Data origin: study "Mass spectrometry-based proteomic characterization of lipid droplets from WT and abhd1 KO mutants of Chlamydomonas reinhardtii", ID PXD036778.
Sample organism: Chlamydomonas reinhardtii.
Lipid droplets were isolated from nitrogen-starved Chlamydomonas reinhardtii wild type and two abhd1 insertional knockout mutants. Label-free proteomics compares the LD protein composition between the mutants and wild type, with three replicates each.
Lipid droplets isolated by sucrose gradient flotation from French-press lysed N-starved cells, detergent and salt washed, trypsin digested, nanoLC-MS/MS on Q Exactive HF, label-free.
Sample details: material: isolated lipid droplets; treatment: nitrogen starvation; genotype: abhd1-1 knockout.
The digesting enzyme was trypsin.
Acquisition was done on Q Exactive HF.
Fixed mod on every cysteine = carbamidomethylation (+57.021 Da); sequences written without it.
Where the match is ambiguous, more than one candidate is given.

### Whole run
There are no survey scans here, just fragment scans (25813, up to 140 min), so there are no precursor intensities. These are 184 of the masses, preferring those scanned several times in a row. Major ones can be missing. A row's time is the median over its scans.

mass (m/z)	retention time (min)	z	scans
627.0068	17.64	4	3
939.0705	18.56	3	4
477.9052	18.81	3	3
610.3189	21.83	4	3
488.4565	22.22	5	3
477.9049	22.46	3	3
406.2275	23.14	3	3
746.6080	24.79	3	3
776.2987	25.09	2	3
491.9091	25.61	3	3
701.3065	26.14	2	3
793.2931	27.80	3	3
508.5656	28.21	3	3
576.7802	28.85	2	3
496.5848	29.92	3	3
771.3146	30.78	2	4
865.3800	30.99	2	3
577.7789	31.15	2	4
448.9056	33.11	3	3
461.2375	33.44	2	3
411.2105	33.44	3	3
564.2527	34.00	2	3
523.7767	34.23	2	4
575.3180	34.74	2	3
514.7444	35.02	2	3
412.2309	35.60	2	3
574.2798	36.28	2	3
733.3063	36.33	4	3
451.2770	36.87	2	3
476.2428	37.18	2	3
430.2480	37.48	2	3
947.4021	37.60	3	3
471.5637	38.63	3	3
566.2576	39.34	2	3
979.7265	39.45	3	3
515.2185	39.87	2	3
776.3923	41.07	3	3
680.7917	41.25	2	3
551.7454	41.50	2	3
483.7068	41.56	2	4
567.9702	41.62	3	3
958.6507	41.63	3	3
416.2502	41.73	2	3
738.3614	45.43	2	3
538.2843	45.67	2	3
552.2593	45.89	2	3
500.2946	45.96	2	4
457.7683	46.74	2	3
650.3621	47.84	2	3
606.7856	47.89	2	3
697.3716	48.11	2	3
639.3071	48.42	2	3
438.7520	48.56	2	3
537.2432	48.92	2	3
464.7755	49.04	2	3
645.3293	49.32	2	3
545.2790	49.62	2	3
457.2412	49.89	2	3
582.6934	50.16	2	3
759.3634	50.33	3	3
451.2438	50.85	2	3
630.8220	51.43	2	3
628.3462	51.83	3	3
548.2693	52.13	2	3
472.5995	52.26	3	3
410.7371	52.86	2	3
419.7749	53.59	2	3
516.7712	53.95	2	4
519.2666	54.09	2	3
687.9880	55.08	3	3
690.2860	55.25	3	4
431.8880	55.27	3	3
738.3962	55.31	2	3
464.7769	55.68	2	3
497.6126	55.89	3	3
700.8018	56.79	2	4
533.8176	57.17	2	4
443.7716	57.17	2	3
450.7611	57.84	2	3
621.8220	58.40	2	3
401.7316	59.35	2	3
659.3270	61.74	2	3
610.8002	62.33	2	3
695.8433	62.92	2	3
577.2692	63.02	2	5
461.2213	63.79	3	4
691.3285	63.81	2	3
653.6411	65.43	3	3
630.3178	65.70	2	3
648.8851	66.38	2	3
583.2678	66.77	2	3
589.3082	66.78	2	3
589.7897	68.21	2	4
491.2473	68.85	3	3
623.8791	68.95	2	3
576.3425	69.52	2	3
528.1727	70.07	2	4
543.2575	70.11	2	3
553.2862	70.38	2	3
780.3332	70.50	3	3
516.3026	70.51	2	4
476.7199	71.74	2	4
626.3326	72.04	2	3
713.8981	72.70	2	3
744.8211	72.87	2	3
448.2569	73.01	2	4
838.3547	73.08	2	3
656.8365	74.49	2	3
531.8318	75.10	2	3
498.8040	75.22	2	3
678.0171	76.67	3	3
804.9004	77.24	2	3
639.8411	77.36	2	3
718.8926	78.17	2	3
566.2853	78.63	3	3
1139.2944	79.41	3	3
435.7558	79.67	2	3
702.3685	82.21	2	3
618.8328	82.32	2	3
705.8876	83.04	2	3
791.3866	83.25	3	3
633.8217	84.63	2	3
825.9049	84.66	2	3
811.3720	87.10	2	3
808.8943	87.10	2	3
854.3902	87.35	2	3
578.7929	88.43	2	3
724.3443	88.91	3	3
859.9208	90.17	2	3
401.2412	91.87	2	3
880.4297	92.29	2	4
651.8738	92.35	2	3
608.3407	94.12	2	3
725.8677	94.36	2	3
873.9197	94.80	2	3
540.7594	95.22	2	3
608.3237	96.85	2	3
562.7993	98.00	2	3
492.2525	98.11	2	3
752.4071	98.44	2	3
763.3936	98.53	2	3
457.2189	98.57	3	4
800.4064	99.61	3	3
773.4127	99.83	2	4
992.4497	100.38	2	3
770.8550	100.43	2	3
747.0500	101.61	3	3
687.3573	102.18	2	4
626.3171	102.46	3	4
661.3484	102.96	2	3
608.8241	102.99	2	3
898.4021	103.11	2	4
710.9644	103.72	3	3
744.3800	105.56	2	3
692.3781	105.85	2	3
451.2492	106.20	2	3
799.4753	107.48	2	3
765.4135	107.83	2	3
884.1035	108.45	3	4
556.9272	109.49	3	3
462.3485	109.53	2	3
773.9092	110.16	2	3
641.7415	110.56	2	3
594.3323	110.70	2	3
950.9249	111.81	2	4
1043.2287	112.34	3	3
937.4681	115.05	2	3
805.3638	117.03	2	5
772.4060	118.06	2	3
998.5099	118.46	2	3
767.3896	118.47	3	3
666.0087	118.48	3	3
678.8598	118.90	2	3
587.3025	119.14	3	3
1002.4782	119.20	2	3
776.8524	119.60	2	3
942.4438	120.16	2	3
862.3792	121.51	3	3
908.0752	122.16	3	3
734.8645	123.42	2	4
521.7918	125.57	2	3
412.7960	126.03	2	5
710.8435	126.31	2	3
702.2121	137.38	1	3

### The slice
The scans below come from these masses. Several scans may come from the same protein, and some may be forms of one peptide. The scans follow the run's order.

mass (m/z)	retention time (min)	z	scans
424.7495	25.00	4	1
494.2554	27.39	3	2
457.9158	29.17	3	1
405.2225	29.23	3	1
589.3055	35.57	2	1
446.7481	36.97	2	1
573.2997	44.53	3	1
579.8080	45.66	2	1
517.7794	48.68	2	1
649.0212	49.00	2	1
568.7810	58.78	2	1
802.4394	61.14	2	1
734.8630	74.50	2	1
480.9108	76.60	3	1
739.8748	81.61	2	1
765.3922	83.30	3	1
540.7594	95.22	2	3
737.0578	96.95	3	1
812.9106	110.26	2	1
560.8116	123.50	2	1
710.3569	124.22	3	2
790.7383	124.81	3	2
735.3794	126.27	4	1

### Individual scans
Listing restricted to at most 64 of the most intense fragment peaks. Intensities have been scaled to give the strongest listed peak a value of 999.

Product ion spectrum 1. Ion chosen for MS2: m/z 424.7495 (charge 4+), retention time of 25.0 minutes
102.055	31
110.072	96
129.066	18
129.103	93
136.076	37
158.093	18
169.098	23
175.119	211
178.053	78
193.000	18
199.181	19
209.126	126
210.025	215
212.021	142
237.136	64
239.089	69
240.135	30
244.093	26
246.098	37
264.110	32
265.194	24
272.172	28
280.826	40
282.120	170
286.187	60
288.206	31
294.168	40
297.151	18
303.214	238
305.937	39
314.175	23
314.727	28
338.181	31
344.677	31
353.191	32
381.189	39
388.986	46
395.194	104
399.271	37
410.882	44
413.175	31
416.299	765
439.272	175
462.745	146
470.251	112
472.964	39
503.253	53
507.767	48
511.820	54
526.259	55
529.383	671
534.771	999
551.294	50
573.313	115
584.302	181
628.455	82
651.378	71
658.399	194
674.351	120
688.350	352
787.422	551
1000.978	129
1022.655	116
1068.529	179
Proposed peptide: GSHVHRPPAEVLIKR
Certainty: 99%
Source protein: cGMP-dependent protein kinase (CL-PK2, Q9FXQ0)
Fragment matches:
534.771,b10²⁺
416.299,y3
529.383,y4
303.214,y2
175.119,y1
658.399,y11²⁺
584.302,b11²⁺
1068.529,b10
439.272,y11³⁺
282.120,b3
674.351,b6
1022.655,y9
470.251,b9²⁺
395.194,PPAE internal
110.072,H immonium
628.455,y5
237.136,HV internal
286.187,y2-NH3
526.259,b10-NH3²⁺
511.820,y9²⁺
294.168,HR internal
381.189,b4
399.271,y3-NH3
264.110,b3-H2O
102.055,E immonium
314.727,y5²⁺
265.194,y4²⁺
169.098,PA internal
158.093,y1-NH3

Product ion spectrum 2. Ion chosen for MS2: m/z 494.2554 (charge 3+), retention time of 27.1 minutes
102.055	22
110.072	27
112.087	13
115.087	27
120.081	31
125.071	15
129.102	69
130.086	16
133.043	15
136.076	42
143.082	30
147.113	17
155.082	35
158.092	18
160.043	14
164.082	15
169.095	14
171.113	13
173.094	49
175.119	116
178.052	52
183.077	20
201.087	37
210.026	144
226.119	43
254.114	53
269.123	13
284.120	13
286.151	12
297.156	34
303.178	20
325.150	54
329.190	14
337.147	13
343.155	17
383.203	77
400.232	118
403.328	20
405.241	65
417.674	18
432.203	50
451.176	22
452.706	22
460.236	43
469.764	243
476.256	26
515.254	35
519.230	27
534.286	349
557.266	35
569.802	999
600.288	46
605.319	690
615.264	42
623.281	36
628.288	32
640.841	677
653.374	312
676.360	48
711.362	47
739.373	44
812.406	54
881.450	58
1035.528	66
Proposed peptide: EAAAAEERPGVPGAR
Certainty: 99%
Source protein: Uncharacterized protein (CHLRE_12g502050v5, A0A2K3D358)
Fragment matches:
569.802,y11²⁺
605.319,y12²⁺
640.841,y13²⁺
534.286,y10²⁺
653.374,y7
469.764,y9²⁺
400.232,y4
175.119,y1
383.203,y4-NH3
405.241,y8²⁺
325.150,b4-H2O
254.114,b3-H2O
173.094,a2
676.360,y14²⁺
226.119,PGA internal
201.087,b2
155.082,PG internal
143.082,AA internal
115.087,AA-CO internal
102.055,a1
183.077,b2-H2O
303.178,y3
158.092,y1-NH3
112.087,R-NH3 immonium
286.151,y3-NH3

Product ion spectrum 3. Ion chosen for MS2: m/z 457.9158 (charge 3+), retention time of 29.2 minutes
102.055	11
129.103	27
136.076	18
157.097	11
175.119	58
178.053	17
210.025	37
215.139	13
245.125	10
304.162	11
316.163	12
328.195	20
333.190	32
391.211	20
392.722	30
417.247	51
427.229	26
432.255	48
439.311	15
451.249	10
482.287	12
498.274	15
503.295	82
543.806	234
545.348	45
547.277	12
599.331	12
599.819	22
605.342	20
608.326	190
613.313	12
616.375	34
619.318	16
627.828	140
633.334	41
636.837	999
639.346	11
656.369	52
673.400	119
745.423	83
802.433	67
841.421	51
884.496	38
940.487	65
Proposed peptide: VGEGQRELAVASR
Certainty: 99%
Source protein: t-SNARE coiled-coil homology domain-containing protein (CHLRE_01g010700v5, A0A2K3E5E3)
Fragment matches:
636.837,y12²⁺
543.806,y10²⁺
608.326,y11²⁺
627.828,y12-H2O²⁺
745.423,y7
503.295,y5
940.487,b9
175.119,y1
432.255,y4
884.496,y8-NH3
616.375,y6
333.190,y3
129.103,a2
599.819,y11-NH3²⁺
316.163,y3-NH3
157.097,b2
102.055,E immonium
245.125,y2-NH3

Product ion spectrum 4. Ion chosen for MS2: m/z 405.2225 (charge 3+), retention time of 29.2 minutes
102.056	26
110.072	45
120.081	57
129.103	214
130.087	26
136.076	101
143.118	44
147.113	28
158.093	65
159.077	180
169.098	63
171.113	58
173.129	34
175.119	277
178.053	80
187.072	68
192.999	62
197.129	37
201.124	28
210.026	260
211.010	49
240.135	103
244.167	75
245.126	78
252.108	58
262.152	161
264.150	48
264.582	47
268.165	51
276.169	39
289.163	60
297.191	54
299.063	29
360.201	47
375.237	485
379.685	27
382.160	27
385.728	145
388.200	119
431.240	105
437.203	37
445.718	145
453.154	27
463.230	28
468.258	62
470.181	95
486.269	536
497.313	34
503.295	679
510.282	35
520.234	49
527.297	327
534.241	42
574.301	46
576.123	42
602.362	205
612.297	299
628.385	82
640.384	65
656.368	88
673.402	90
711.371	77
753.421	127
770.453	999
Proposed peptide: DAEKPAVQLSR
Certainty: 99%
Source protein: HIG1 domain-containing protein (CHLRE_02g112650v5, A0A2K3E357)
Fragment matches:
770.453,y7
503.295,y4
486.269,y4-NH3
375.237,y3
612.297,b6
175.119,y1
602.362,y5
159.077,a2
262.152,y2
385.728,y7²⁺
753.421,y7-NH3
673.402,y6
656.368,y6-NH3
245.126,y2-NH3
711.371,b7
187.072,b2
158.093,y1-NH3
169.098,PA internal
171.113,AV internal
297.191,KPA internal
268.165,PAV internal
143.118,AV-CO internal
173.129,LS-CO internal
201.124,LS internal
102.056,E immonium

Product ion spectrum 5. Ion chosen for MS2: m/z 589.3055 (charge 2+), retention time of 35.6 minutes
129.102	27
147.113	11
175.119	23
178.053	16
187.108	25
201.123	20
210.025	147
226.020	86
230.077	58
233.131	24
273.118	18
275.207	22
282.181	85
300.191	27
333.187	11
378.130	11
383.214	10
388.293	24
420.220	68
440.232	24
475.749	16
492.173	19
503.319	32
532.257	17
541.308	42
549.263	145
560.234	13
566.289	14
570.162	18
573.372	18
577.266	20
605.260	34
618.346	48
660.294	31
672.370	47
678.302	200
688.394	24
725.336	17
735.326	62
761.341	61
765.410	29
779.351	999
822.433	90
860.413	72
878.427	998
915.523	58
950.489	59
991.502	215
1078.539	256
Proposed peptide: VSIVTEESTGR
Certainty: 99%
Source protein: cGMP-dependent protein kinase (CL-PK2, Q9FXQ0)
Fragment matches:
779.351,y7
878.427,y8
1078.539,y10
991.502,y9
678.302,y6
549.263,y5
282.181,b3-H2O
860.413,y8-H2O
420.220,y4
761.341,y7-H2O
660.294,y6-H2O
300.191,b3
187.108,b2
175.119,y1
201.123,SI internal
333.187,y3

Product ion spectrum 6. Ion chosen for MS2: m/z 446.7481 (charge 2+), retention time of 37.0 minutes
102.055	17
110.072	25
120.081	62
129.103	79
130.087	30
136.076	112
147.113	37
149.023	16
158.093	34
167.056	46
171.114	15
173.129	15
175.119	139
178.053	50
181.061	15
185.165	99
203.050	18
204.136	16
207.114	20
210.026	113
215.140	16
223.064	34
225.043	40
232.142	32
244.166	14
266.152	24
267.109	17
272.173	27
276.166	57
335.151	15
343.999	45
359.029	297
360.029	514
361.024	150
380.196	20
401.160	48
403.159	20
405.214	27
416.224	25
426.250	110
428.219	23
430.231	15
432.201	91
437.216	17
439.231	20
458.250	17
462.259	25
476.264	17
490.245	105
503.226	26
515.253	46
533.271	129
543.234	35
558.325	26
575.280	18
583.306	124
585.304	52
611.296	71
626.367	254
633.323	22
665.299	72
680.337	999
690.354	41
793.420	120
Proposed peptide: VIFQETR
Certainty: 99%
Source protein: Uncharacterized protein (CHLRE_17g704550v5, A8IPU0)
Fragment matches:
680.337,y5
175.119,y1
533.271,y4
793.420,y6
185.165,a2
120.081,F immonium
276.166,y2
515.253,y4-H2O
158.093,y1-NH3
405.214,y3
102.055,E immonium

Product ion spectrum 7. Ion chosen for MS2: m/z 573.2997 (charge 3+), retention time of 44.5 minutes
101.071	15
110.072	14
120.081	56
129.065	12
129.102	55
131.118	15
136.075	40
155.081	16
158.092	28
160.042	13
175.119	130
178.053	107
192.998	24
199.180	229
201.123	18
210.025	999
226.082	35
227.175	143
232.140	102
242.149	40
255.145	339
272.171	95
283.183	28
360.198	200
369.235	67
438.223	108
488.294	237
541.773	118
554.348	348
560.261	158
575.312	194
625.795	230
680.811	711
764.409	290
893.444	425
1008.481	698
Proposed peptide: LLIQNQDEM[+31.9898]IKQGR
Certainty: 85%
Source protein: ADP,ATP carrier protein (ABT, P27080)
Fragment matches:
680.811,y11-H2O²⁺
1008.481,y8
893.444,y7
764.409,y6
488.294,y4
625.795,y10²⁺
199.180,a2
360.198,y3
560.261,y9-NH3²⁺
227.175,b2
175.119,y1
438.223,y7-H2O²⁺
232.140,y2
242.149,IQ internal
158.092,y1-NH3
101.071,Q immonium

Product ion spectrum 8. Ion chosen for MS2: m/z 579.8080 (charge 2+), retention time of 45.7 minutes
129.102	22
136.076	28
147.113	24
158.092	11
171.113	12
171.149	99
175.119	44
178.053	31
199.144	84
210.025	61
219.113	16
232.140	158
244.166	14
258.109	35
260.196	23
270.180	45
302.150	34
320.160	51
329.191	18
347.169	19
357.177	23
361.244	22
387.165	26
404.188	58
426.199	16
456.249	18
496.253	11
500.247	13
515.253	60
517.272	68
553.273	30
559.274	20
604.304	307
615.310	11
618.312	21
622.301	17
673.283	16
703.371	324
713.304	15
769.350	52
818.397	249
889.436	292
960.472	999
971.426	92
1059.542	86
Proposed peptide: VVAAEAVASDAR
Certainty: 99%
Source protein: Uncharacterized protein (CHLRE_07g320200v5, A0A2K3DIZ7)
Fragment matches:
960.472,y10
889.436,y9
818.397,y8
171.149,a2
1059.542,y11
199.144,b2
270.180,b3
175.119,y1
171.113,VA internal
158.092,y1-NH3

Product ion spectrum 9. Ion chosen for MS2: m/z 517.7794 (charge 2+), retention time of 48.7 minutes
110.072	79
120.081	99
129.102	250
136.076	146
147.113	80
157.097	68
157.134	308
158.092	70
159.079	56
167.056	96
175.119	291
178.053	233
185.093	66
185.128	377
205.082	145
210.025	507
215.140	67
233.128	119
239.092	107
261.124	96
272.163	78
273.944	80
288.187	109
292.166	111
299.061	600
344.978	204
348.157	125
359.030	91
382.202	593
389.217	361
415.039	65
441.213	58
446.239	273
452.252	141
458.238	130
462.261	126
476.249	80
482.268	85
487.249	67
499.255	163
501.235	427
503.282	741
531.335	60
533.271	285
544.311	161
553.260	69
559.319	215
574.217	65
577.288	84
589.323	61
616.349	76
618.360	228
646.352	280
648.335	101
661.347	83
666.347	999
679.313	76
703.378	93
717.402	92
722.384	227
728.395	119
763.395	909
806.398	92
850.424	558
Proposed peptide: LASPYKGIGE
Certainty: 99%
Source protein: ADP,ATP carrier protein (ABT, P27080)
Fragment matches:
666.347,y6
763.395,y7
503.282,y5
382.202,y7²⁺
850.424,y8
185.128,b2
389.217,PYK internal
157.134,a2
446.239,PYKG internal
136.076,Y immonium
205.082,y2
348.157,SPY internal
648.335,y6-H2O
717.402,b7
476.249,SPYK internal
272.163,b3
616.349,PYKGIG internal

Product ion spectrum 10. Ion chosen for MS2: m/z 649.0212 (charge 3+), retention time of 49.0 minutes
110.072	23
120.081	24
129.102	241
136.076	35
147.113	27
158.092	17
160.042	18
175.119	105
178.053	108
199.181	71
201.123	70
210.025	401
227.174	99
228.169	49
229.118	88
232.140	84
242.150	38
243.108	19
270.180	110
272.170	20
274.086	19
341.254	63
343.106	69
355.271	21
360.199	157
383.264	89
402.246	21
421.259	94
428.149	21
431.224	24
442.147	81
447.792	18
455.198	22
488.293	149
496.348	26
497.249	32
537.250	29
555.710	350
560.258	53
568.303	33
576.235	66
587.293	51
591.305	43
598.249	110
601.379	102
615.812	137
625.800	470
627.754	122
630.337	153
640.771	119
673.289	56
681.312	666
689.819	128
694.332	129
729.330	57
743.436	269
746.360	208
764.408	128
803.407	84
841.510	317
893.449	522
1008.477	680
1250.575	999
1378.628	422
Compared with scan 7, this peptide measures about 227.16 Da heavier. The peaks in common include that scan's y1, y2, y3, y4, y6, y7, y8 and y10²⁺.
Proposed peptide: VKLLIQNQDEM[+31.9898]IKQGR
Certainty: 90%
Source protein: ADP,ATP carrier protein (ABT, P27080)
Fragment matches:
1250.575,y10
1008.477,y8
681.312,y11-NH3²⁺
893.449,y7
625.800,y10²⁺
1378.628,y11
746.360,y12²⁺
360.199,y3
488.293,y4
689.819,y11²⁺
764.408,y6
175.119,y1
601.379,y5
227.174,LL internal
232.140,y2
199.181,LL-CO internal
341.254,b3
560.258,y9-NH3²⁺
228.169,b2
242.150,IQ internal
355.271,KLL internal
243.108,QN internal
158.092,y1-NH3

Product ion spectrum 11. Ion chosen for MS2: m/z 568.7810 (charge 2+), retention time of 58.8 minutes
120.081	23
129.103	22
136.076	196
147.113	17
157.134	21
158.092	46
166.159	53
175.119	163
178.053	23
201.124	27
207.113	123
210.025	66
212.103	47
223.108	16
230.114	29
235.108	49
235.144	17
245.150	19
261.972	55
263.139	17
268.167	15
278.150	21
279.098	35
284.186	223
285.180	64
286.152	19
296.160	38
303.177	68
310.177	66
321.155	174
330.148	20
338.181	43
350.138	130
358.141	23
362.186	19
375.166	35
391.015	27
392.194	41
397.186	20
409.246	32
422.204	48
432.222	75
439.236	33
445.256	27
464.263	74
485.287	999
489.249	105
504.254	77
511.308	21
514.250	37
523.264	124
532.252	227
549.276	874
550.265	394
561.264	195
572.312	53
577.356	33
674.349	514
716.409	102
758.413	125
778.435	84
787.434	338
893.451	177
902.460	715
Proposed peptide: AYDILEEQR
Certainty: 99%
Source protein: HIG1 domain-containing protein (CHLRE_02g112650v5, A0A2K3E357)
Fragment matches:
902.460,y7
674.349,y5
787.434,y6
136.076,Y immonium
561.264,y4
175.119,y1
350.138,b3
207.113,a2
432.222,y3
303.177,y2
235.108,b2
158.092,y1-NH3
286.152,y2-NH3

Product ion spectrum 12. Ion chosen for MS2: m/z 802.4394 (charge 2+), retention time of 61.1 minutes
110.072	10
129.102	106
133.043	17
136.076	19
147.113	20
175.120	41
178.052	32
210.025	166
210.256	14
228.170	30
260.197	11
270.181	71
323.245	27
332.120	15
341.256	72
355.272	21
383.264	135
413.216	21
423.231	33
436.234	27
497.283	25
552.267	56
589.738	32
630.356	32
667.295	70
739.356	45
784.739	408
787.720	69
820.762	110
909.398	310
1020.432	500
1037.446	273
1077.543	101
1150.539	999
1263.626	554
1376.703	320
Against scan 10, this peptide measures about 341.18 Da lighter. The peaks in common include that scan's b2 and b3. Shifted by that mass: that scan's y4 to 147.113 (y1 here), y5 to 260.197 (y2 here), y6 to 423.231 (y3 here), y7 to 552.267 (y4 here), y8 to 667.295 (y5 here).
Proposed peptide: VKLLIQNQDEM[+31.9898]IK
Certainty: 90%
Source protein: ADP,ATP carrier protein (ABT, P27080)
Fragment matches:
1150.539,y9
1263.626,y10
1020.432,y8-NH3
1376.703,y11
909.398,y7
1037.446,y8
129.102,y1-H2O
341.256,b3
667.295,y5
552.267,y4
423.231,y3
228.170,b2
323.245,b3-H2O
355.272,KLL internal
147.113,y1
260.197,y2

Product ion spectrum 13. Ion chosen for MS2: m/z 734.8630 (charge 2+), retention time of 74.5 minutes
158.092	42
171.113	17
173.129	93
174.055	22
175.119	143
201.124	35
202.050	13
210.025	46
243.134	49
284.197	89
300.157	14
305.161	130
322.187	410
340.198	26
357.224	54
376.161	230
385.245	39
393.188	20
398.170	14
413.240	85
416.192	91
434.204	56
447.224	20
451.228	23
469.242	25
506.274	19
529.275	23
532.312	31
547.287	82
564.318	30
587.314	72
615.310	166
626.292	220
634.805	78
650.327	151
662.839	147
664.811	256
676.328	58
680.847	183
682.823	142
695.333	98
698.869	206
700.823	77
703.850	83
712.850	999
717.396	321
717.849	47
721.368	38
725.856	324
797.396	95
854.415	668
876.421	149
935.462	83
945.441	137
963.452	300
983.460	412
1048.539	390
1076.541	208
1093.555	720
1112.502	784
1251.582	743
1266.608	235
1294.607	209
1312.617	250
Proposed peptide: TVREEGFGSLW[+31.9898]R
Certainty: 90%
Source protein: ADP,ATP carrier protein (ABT, P27080)
Fragment matches:
1112.502,y9
1251.582,y10-NH3
854.415,y7
983.460,y8
1048.539,a10
725.856,prec-H2O²⁺
963.452,b9
1266.608,a11
376.161,y2-NH3
626.292,y10-NH3²⁺
1294.607,b11
1076.541,b10
615.310,b5
650.327,y5
876.421,b8
175.119,y1
945.441,b9-H2O
797.396,y6
173.129,a2
935.462,a9
634.805,y10²⁺
587.314,a5
357.224,b3
158.092,y1-NH3
201.124,b2
340.198,b3-NH3
469.242,b4-NH3
393.188,y2
506.274,y3

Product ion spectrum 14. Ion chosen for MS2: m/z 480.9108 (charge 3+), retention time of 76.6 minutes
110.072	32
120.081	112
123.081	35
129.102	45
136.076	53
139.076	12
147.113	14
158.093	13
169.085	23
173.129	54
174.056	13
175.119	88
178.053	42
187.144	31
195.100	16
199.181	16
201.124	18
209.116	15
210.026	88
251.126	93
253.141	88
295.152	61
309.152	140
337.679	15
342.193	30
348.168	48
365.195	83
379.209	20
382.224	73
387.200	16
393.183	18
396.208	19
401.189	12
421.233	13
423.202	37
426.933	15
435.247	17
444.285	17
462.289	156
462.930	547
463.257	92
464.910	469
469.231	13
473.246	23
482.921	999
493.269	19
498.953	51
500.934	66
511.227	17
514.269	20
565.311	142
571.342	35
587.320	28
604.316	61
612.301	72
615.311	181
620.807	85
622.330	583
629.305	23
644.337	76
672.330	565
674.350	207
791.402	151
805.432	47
Relative to scan 13, this peptide measures about 28.00 Da lighter. Recurring here: scan 13's b2, b5 and y1. Moved by the same mass, divided by the ion's charge: that scan's y2 to 365.195, y5 to 622.330, y10²⁺ to 620.807.
Proposed peptide: TVREEGFGSLW[+3.9949]R
Certainty: 90%
Source protein: ADP,ATP carrier protein (ABT, P27080)
Fragment matches:
622.330,y5
672.330,b6
615.311,b5
565.311,y4
120.081,F immonium
175.119,y1
620.807,y10²⁺
365.195,y2
644.337,a6
612.301,y10-NH3²⁺
604.316,y5-H2O
173.129,a2
348.168,y2-NH3
587.320,a5
201.124,b2
158.093,y1-NH3

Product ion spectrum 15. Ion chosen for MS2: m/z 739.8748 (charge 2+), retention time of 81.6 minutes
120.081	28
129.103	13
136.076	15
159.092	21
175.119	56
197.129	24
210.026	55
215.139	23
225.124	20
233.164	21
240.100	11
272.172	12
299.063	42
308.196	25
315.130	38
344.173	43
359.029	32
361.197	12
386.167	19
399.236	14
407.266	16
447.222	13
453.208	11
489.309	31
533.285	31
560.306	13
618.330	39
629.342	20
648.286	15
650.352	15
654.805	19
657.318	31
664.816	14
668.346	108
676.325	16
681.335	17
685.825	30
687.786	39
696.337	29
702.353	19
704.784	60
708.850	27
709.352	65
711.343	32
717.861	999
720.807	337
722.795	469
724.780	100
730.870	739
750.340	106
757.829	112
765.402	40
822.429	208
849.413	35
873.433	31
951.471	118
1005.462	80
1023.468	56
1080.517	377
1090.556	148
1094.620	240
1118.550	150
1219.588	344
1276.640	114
Proposed peptide: [+42.0106]-TVREEGFGSLWR
Certainty: 90%
Source protein: ADP,ATP carrier protein (ABT, P27080)
Fragment matches:
730.870,prec-H2O²⁺
1080.517,y9
1219.588,y10-NH3
822.429,y7
1118.550,b10
1090.556,a10
951.471,y8
668.346,y11²⁺
1005.462,b9
175.119,y1
344.173,y2-NH3
765.402,y6
618.330,y5
657.318,b5
696.337,b6-H2O
120.081,F immonium
215.139,a2
159.092,W immonium
225.124,b2-H2O
399.236,b3
361.197,y2

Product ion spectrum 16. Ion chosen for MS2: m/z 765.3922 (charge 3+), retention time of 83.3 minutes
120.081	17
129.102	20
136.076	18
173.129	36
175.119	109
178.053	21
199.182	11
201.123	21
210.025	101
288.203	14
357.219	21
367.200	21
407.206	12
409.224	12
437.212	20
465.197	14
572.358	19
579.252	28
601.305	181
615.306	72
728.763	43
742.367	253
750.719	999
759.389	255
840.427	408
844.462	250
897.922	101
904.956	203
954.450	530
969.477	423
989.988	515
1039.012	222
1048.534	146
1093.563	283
Proposed peptide: TVREEGFGSLW[+31.9898]RGNTANVIR
Certainty: 35%
Source protein: ADP,ATP carrier protein (ABT, P27080), if the peptide is right
Fragment matches:
954.450,b17²⁺
969.477,y17²⁺
840.427,y15²⁺
759.389,prec-H2O³⁺
844.462,y8
1039.012,y18-NH3²⁺
904.956,y16²⁺
601.305,y10-NH3²⁺
175.119,y1
615.306,b5
173.129,a2
357.219,b3
201.123,b2
572.358,y5
120.081,F immonium
288.203,y2

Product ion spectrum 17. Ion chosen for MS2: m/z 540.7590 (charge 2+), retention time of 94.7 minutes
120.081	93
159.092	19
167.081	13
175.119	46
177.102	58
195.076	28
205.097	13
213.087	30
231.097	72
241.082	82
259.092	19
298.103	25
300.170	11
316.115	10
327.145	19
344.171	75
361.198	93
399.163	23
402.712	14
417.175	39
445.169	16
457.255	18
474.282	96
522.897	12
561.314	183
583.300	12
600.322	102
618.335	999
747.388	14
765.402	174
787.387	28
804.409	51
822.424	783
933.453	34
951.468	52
Relative to scan 15, this peptide measures about 398.23 Da lighter. Recurring here: scan 15's y1, y2, y5, y6, y7 and y8. Shifted by that mass: that scan's b5 to 259.092 (b2 here).
Proposed peptide: EEGFGSLWR
Certainty: 99%
Source protein: ADP,ATP carrier protein (ABT, P27080)
Fragment matches:
618.335,y5
822.424,y7
561.314,y4
765.402,y6
600.322,y5-H2O
474.282,y3
120.081,F immonium
361.198,y2
241.082,b2-H2O
344.171,y2-NH3
231.097,a2
177.102,GF-CO internal
951.468,y8
804.409,y7-H2O
175.119,y1
933.453,y8-H2O
298.103,b3-H2O
159.092,W immonium
259.092,b2
457.255,y3-NH3
445.169,b4-H2O
402.712,y7-H2O²⁺
747.388,y6-H2O
205.097,GF internal
300.170,LW internal
316.115,b3

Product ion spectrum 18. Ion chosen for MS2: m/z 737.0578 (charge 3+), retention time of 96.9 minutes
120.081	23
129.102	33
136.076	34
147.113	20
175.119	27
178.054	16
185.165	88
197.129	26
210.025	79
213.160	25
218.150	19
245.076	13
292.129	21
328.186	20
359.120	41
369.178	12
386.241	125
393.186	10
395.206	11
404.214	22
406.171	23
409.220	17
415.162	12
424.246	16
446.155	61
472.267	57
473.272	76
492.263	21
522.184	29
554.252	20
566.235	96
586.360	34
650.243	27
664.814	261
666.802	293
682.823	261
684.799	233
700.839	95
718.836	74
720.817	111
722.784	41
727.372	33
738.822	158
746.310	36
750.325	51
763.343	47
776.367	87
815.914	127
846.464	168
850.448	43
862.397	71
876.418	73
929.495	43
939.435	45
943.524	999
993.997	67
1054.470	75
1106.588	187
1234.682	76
Proposed peptide: IVDENYQIKYPPYLSPAAK
Certainty: 99%
Source protein: cGMP-dependent protein kinase (CL-PK2, Q9FXQ0)
Fragment matches:
943.524,y9
1106.588,y10
846.464,y8
386.241,y4
185.165,a2
1234.682,y11
473.272,y5
862.397,b7
472.267,y9²⁺
359.120,DEN internal
586.360,y6
136.076,Y immonium
129.102,y1-H2O
522.184,DENY internal
213.160,b2
406.171,NYQ internal
292.129,YQ internal
328.186,b3
554.252,b5-NH3
147.113,y1
218.150,y2
245.076,DE internal

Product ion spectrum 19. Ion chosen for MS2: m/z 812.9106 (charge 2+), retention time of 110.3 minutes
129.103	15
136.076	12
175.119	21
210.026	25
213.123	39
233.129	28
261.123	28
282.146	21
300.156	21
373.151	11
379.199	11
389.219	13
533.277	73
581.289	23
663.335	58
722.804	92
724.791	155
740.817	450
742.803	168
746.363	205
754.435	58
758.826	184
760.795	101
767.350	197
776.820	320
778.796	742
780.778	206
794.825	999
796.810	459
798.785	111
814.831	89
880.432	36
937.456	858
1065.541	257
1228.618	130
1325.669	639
Proposed peptide: [+27.9949]-LASPYKGIGECFVR
Certainty: 85%
Source protein: ADP,ATP carrier protein (ABT, P27080)
Fragment matches:
937.456,y8
1325.669,y11
1065.541,y9
767.350,y6
1228.618,y10
533.277,y9²⁺
663.335,y11²⁺
213.123,b2
880.432,y7
581.289,y4
175.119,y1
282.146,b3-H2O
300.156,b3
389.219,PYK internal
136.076,Y immonium
379.199,b4-H2O

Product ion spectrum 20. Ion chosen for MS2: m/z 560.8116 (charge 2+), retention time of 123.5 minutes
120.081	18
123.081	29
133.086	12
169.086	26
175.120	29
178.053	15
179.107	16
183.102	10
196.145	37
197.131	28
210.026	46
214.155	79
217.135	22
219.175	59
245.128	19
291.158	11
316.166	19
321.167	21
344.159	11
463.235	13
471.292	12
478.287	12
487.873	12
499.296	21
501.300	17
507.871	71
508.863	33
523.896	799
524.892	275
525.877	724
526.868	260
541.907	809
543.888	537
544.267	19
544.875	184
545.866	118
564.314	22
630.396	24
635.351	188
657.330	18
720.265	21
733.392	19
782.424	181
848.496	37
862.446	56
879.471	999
Proposed peptide: QIPFAFLER
Certainty: 99%
Source protein: Uncharacterized protein (CHLRE_04g225900v5, A8IT75)
Fragment matches:
879.471,y7
635.351,y5
782.424,y6
214.155,a2
862.446,y7-NH3
175.120,y1
564.314,y4
316.166,PFA internal
120.081,F immonium
463.235,PFAF internal

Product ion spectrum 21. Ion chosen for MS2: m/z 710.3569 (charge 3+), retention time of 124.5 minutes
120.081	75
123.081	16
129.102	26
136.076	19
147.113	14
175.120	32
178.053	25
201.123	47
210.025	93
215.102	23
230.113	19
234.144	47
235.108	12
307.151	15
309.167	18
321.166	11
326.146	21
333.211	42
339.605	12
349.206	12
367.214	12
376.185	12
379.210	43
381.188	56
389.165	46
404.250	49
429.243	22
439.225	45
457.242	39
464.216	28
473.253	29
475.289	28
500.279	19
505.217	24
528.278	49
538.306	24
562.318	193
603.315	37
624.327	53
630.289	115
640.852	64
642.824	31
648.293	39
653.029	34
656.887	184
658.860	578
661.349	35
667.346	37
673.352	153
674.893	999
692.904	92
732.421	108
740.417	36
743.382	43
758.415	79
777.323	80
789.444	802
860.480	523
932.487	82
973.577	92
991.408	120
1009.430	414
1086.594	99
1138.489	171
Proposed peptide: EEKNFM[+15.9949]VDFLAGGLSAAVSK
Certainty: 99%
Source protein: ADP,ATP carrier protein (ABT, P27080)
Fragment matches:
789.444,y9
658.860,y14-H2O²⁺
860.480,y10
1009.430,b8
562.318,y6
1138.489,b9-H2O
991.408,b8-H2O
630.289,b5-H2O
732.421,y8
973.577,y11
777.323,b6-H2O
120.081,F immonium
624.327,y18³⁺
404.250,y4
234.144,y2
201.123,LS internal
389.165,b6-H2O²⁺
333.211,y3
648.293,b5
667.346,y19³⁺
475.289,y5
129.102,y1-H2O
505.217,b8²⁺
215.102,VD internal
230.113,SAA internal
147.113,y1
376.185,DFL internal

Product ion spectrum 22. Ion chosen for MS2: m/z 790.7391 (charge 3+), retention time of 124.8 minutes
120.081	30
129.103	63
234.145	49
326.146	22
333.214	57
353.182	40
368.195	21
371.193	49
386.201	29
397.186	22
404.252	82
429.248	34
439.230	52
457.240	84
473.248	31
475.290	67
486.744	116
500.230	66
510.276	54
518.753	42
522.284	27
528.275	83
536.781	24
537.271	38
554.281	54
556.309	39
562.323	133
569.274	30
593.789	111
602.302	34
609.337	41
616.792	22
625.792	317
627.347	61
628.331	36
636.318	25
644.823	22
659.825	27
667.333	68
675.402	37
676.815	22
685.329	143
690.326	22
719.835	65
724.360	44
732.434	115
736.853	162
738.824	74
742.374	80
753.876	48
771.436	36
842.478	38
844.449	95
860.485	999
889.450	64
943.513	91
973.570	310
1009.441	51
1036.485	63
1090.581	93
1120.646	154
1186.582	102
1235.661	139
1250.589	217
Compared with scan 21, this peptide measures about 241.15 Da heavier. The peaks in common include scan 21's y2, y3, y4, y5, y6, y8, y10 and y11. Shifted by that mass, divided by the ion's charge: scan 21's b5 to 889.450 (b7 here), b8 to 1250.589 (b10 here), b8²⁺ to 625.792 (b10²⁺ here).
Proposed peptide: [+42.0106]-AKEEKNFM[+15.9949]VDFLAGGLSAAVSK
Certainty: 98%
Source protein: ADP,ATP carrier protein (ABT, P27080)
Fragment matches:
860.485,y10
625.792,b10²⁺
973.570,y11
1250.589,b10
1120.646,y12
1235.661,y13
562.323,y6
732.434,y8
1186.582,b10-CH4SO
404.252,y4
742.374,b6
475.290,y5
500.230,b4
889.450,b7
1036.485,b8
129.103,y1-H2O
333.214,y3
234.145,y2
371.193,b3
724.360,b6-H2O
609.337,y13-H2O²⁺
353.182,b3-H2O
842.478,y10-H2O
675.402,y7
628.331,b5
771.436,y9-H2O
120.081,F immonium
690.326,b11-H2O²⁺
616.792,b10-H2O²⁺

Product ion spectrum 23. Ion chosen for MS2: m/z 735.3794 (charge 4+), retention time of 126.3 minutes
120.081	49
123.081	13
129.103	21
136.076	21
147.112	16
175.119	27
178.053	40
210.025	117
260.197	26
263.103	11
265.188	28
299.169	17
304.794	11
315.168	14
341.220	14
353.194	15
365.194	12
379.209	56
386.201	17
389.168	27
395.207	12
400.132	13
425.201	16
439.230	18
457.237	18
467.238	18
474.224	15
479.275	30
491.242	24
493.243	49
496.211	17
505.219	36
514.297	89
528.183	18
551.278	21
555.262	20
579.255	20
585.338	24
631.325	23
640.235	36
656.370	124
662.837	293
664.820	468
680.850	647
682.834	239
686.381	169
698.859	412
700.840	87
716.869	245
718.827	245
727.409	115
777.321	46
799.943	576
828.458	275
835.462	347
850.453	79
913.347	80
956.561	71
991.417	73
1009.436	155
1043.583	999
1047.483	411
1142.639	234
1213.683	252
Compared with scan 21, the neutral mass is about 809.44 Da heavier. Recurring here: that scan's b8 and b8²⁺. Shifted by that mass: scan 21's y1 to 956.561 (y9 here), y2 to 1043.583 (y10 here), y3 to 1142.639 (y11 here), y4 to 1213.683 (y12 here).
Proposed peptide: EEKNFM[+15.9949]VDFLAGGLSAAVSKTAAAPIER
Certainty: 99%
Source protein: ADP,ATP carrier protein (ABT, P27080)
Fragment matches:
1043.583,y10
799.943,y17²⁺
835.462,y18²⁺
828.458,y8
1213.683,y12
718.827,b13-H2O²⁺
1142.639,y11
686.381,y14²⁺
1009.436,b8
656.370,y6
727.409,y7
514.297,y4
991.417,b8-H2O
956.561,y9
120.081,F immonium
777.321,b6-H2O
505.219,b8²⁺
175.119,y1
389.168,b6-H2O²⁺
585.338,y5
496.211,b8-H2O²⁺
299.169,LAGG internal
315.168,GGLS internal
263.103,DF internal

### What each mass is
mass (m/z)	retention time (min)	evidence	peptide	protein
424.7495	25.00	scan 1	GSHVHRPPAEVLIKR	CL-PK2
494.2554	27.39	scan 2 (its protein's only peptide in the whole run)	EAAAAEERPGVPGAR	Uncharacterized protein (A0A2K3D358) (rests on one peptide)
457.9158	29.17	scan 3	VGEGQRELAVASR	t-SNARE coiled-coil homology domain-containing protein (A0A2K3E5E3)
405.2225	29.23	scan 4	DAEKPAVQLSR	HIG1 domain-containing protein (A0A2K3E357)
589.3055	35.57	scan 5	VSIVTEESTGR	CL-PK2
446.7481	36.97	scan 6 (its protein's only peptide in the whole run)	VIFQETR	Uncharacterized protein (A8IPU0) (rests on one peptide)
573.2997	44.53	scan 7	LLIQNQDEM[+31.9898]IKQGR	ABT
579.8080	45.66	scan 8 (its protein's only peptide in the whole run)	VVAAEAVASDAR	Uncharacterized protein (A0A2K3DIZ7) (rests on one peptide)
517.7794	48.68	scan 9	LASPYKGIGE	ABT
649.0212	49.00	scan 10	VKLLIQNQDEM[+31.9898]IKQGR	ABT
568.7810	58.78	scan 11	AYDILEEQR	HIG1 domain-containing protein (A0A2K3E357)
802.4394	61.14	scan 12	VKLLIQNQDEM[+31.9898]IK	ABT
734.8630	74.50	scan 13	TVREEGFGSLW[+31.9898]R	ABT
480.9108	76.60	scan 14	TVREEGFGSLW[+3.9949]R	ABT
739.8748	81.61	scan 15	[+42.0106]-TVREEGFGSLWR	ABT
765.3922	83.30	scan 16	TVREEGFGSLW[+31.9898]RGNTANVIR (only a guess)	ABT, if the peptide is right
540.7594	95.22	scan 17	EEGFGSLWR	ABT
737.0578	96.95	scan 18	IVDENYQIKYPPYLSPAAK	CL-PK2
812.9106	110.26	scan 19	[+27.9949]-LASPYKGIGECFVR	ABT
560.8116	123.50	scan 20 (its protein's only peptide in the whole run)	QIPFAFLER	Uncharacterized protein (A8IT75) (rests on one peptide)
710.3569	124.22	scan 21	EEKNFM[+15.9949]VDFLAGGLSAAVSK	ABT
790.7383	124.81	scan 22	[+42.0106]-AKEEKNFM[+15.9949]VDFLAGGLSAAVSK	ABT
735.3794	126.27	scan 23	EEKNFM[+15.9949]VDFLAGGLSAAVSKTAAAPIER	ABT

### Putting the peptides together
- Scans 1, 5 and 18: 3 peptides of cGMP-dependent protein kinase (CL-PK2, Q9FXQ0). These scans cover residues 311-325, 388-398 and 609-627 of its 718 residues.
- Scans 4 and 11: 2 peptides of HIG1 domain-containing protein (CHLRE_02g112650v5, A0A2K3E357). These scans cover residues 17-27 and 33-41 of its 143 residues.
- Scans 7, 9, 10, 12, 13, 14, 15, 17, 19, 21, 22 and 23: 10 peptides of ADP,ATP carrier protein (ABT, P27080). These scans cover residues 2-73 of its 308 residues. Scan 16 may belong here too.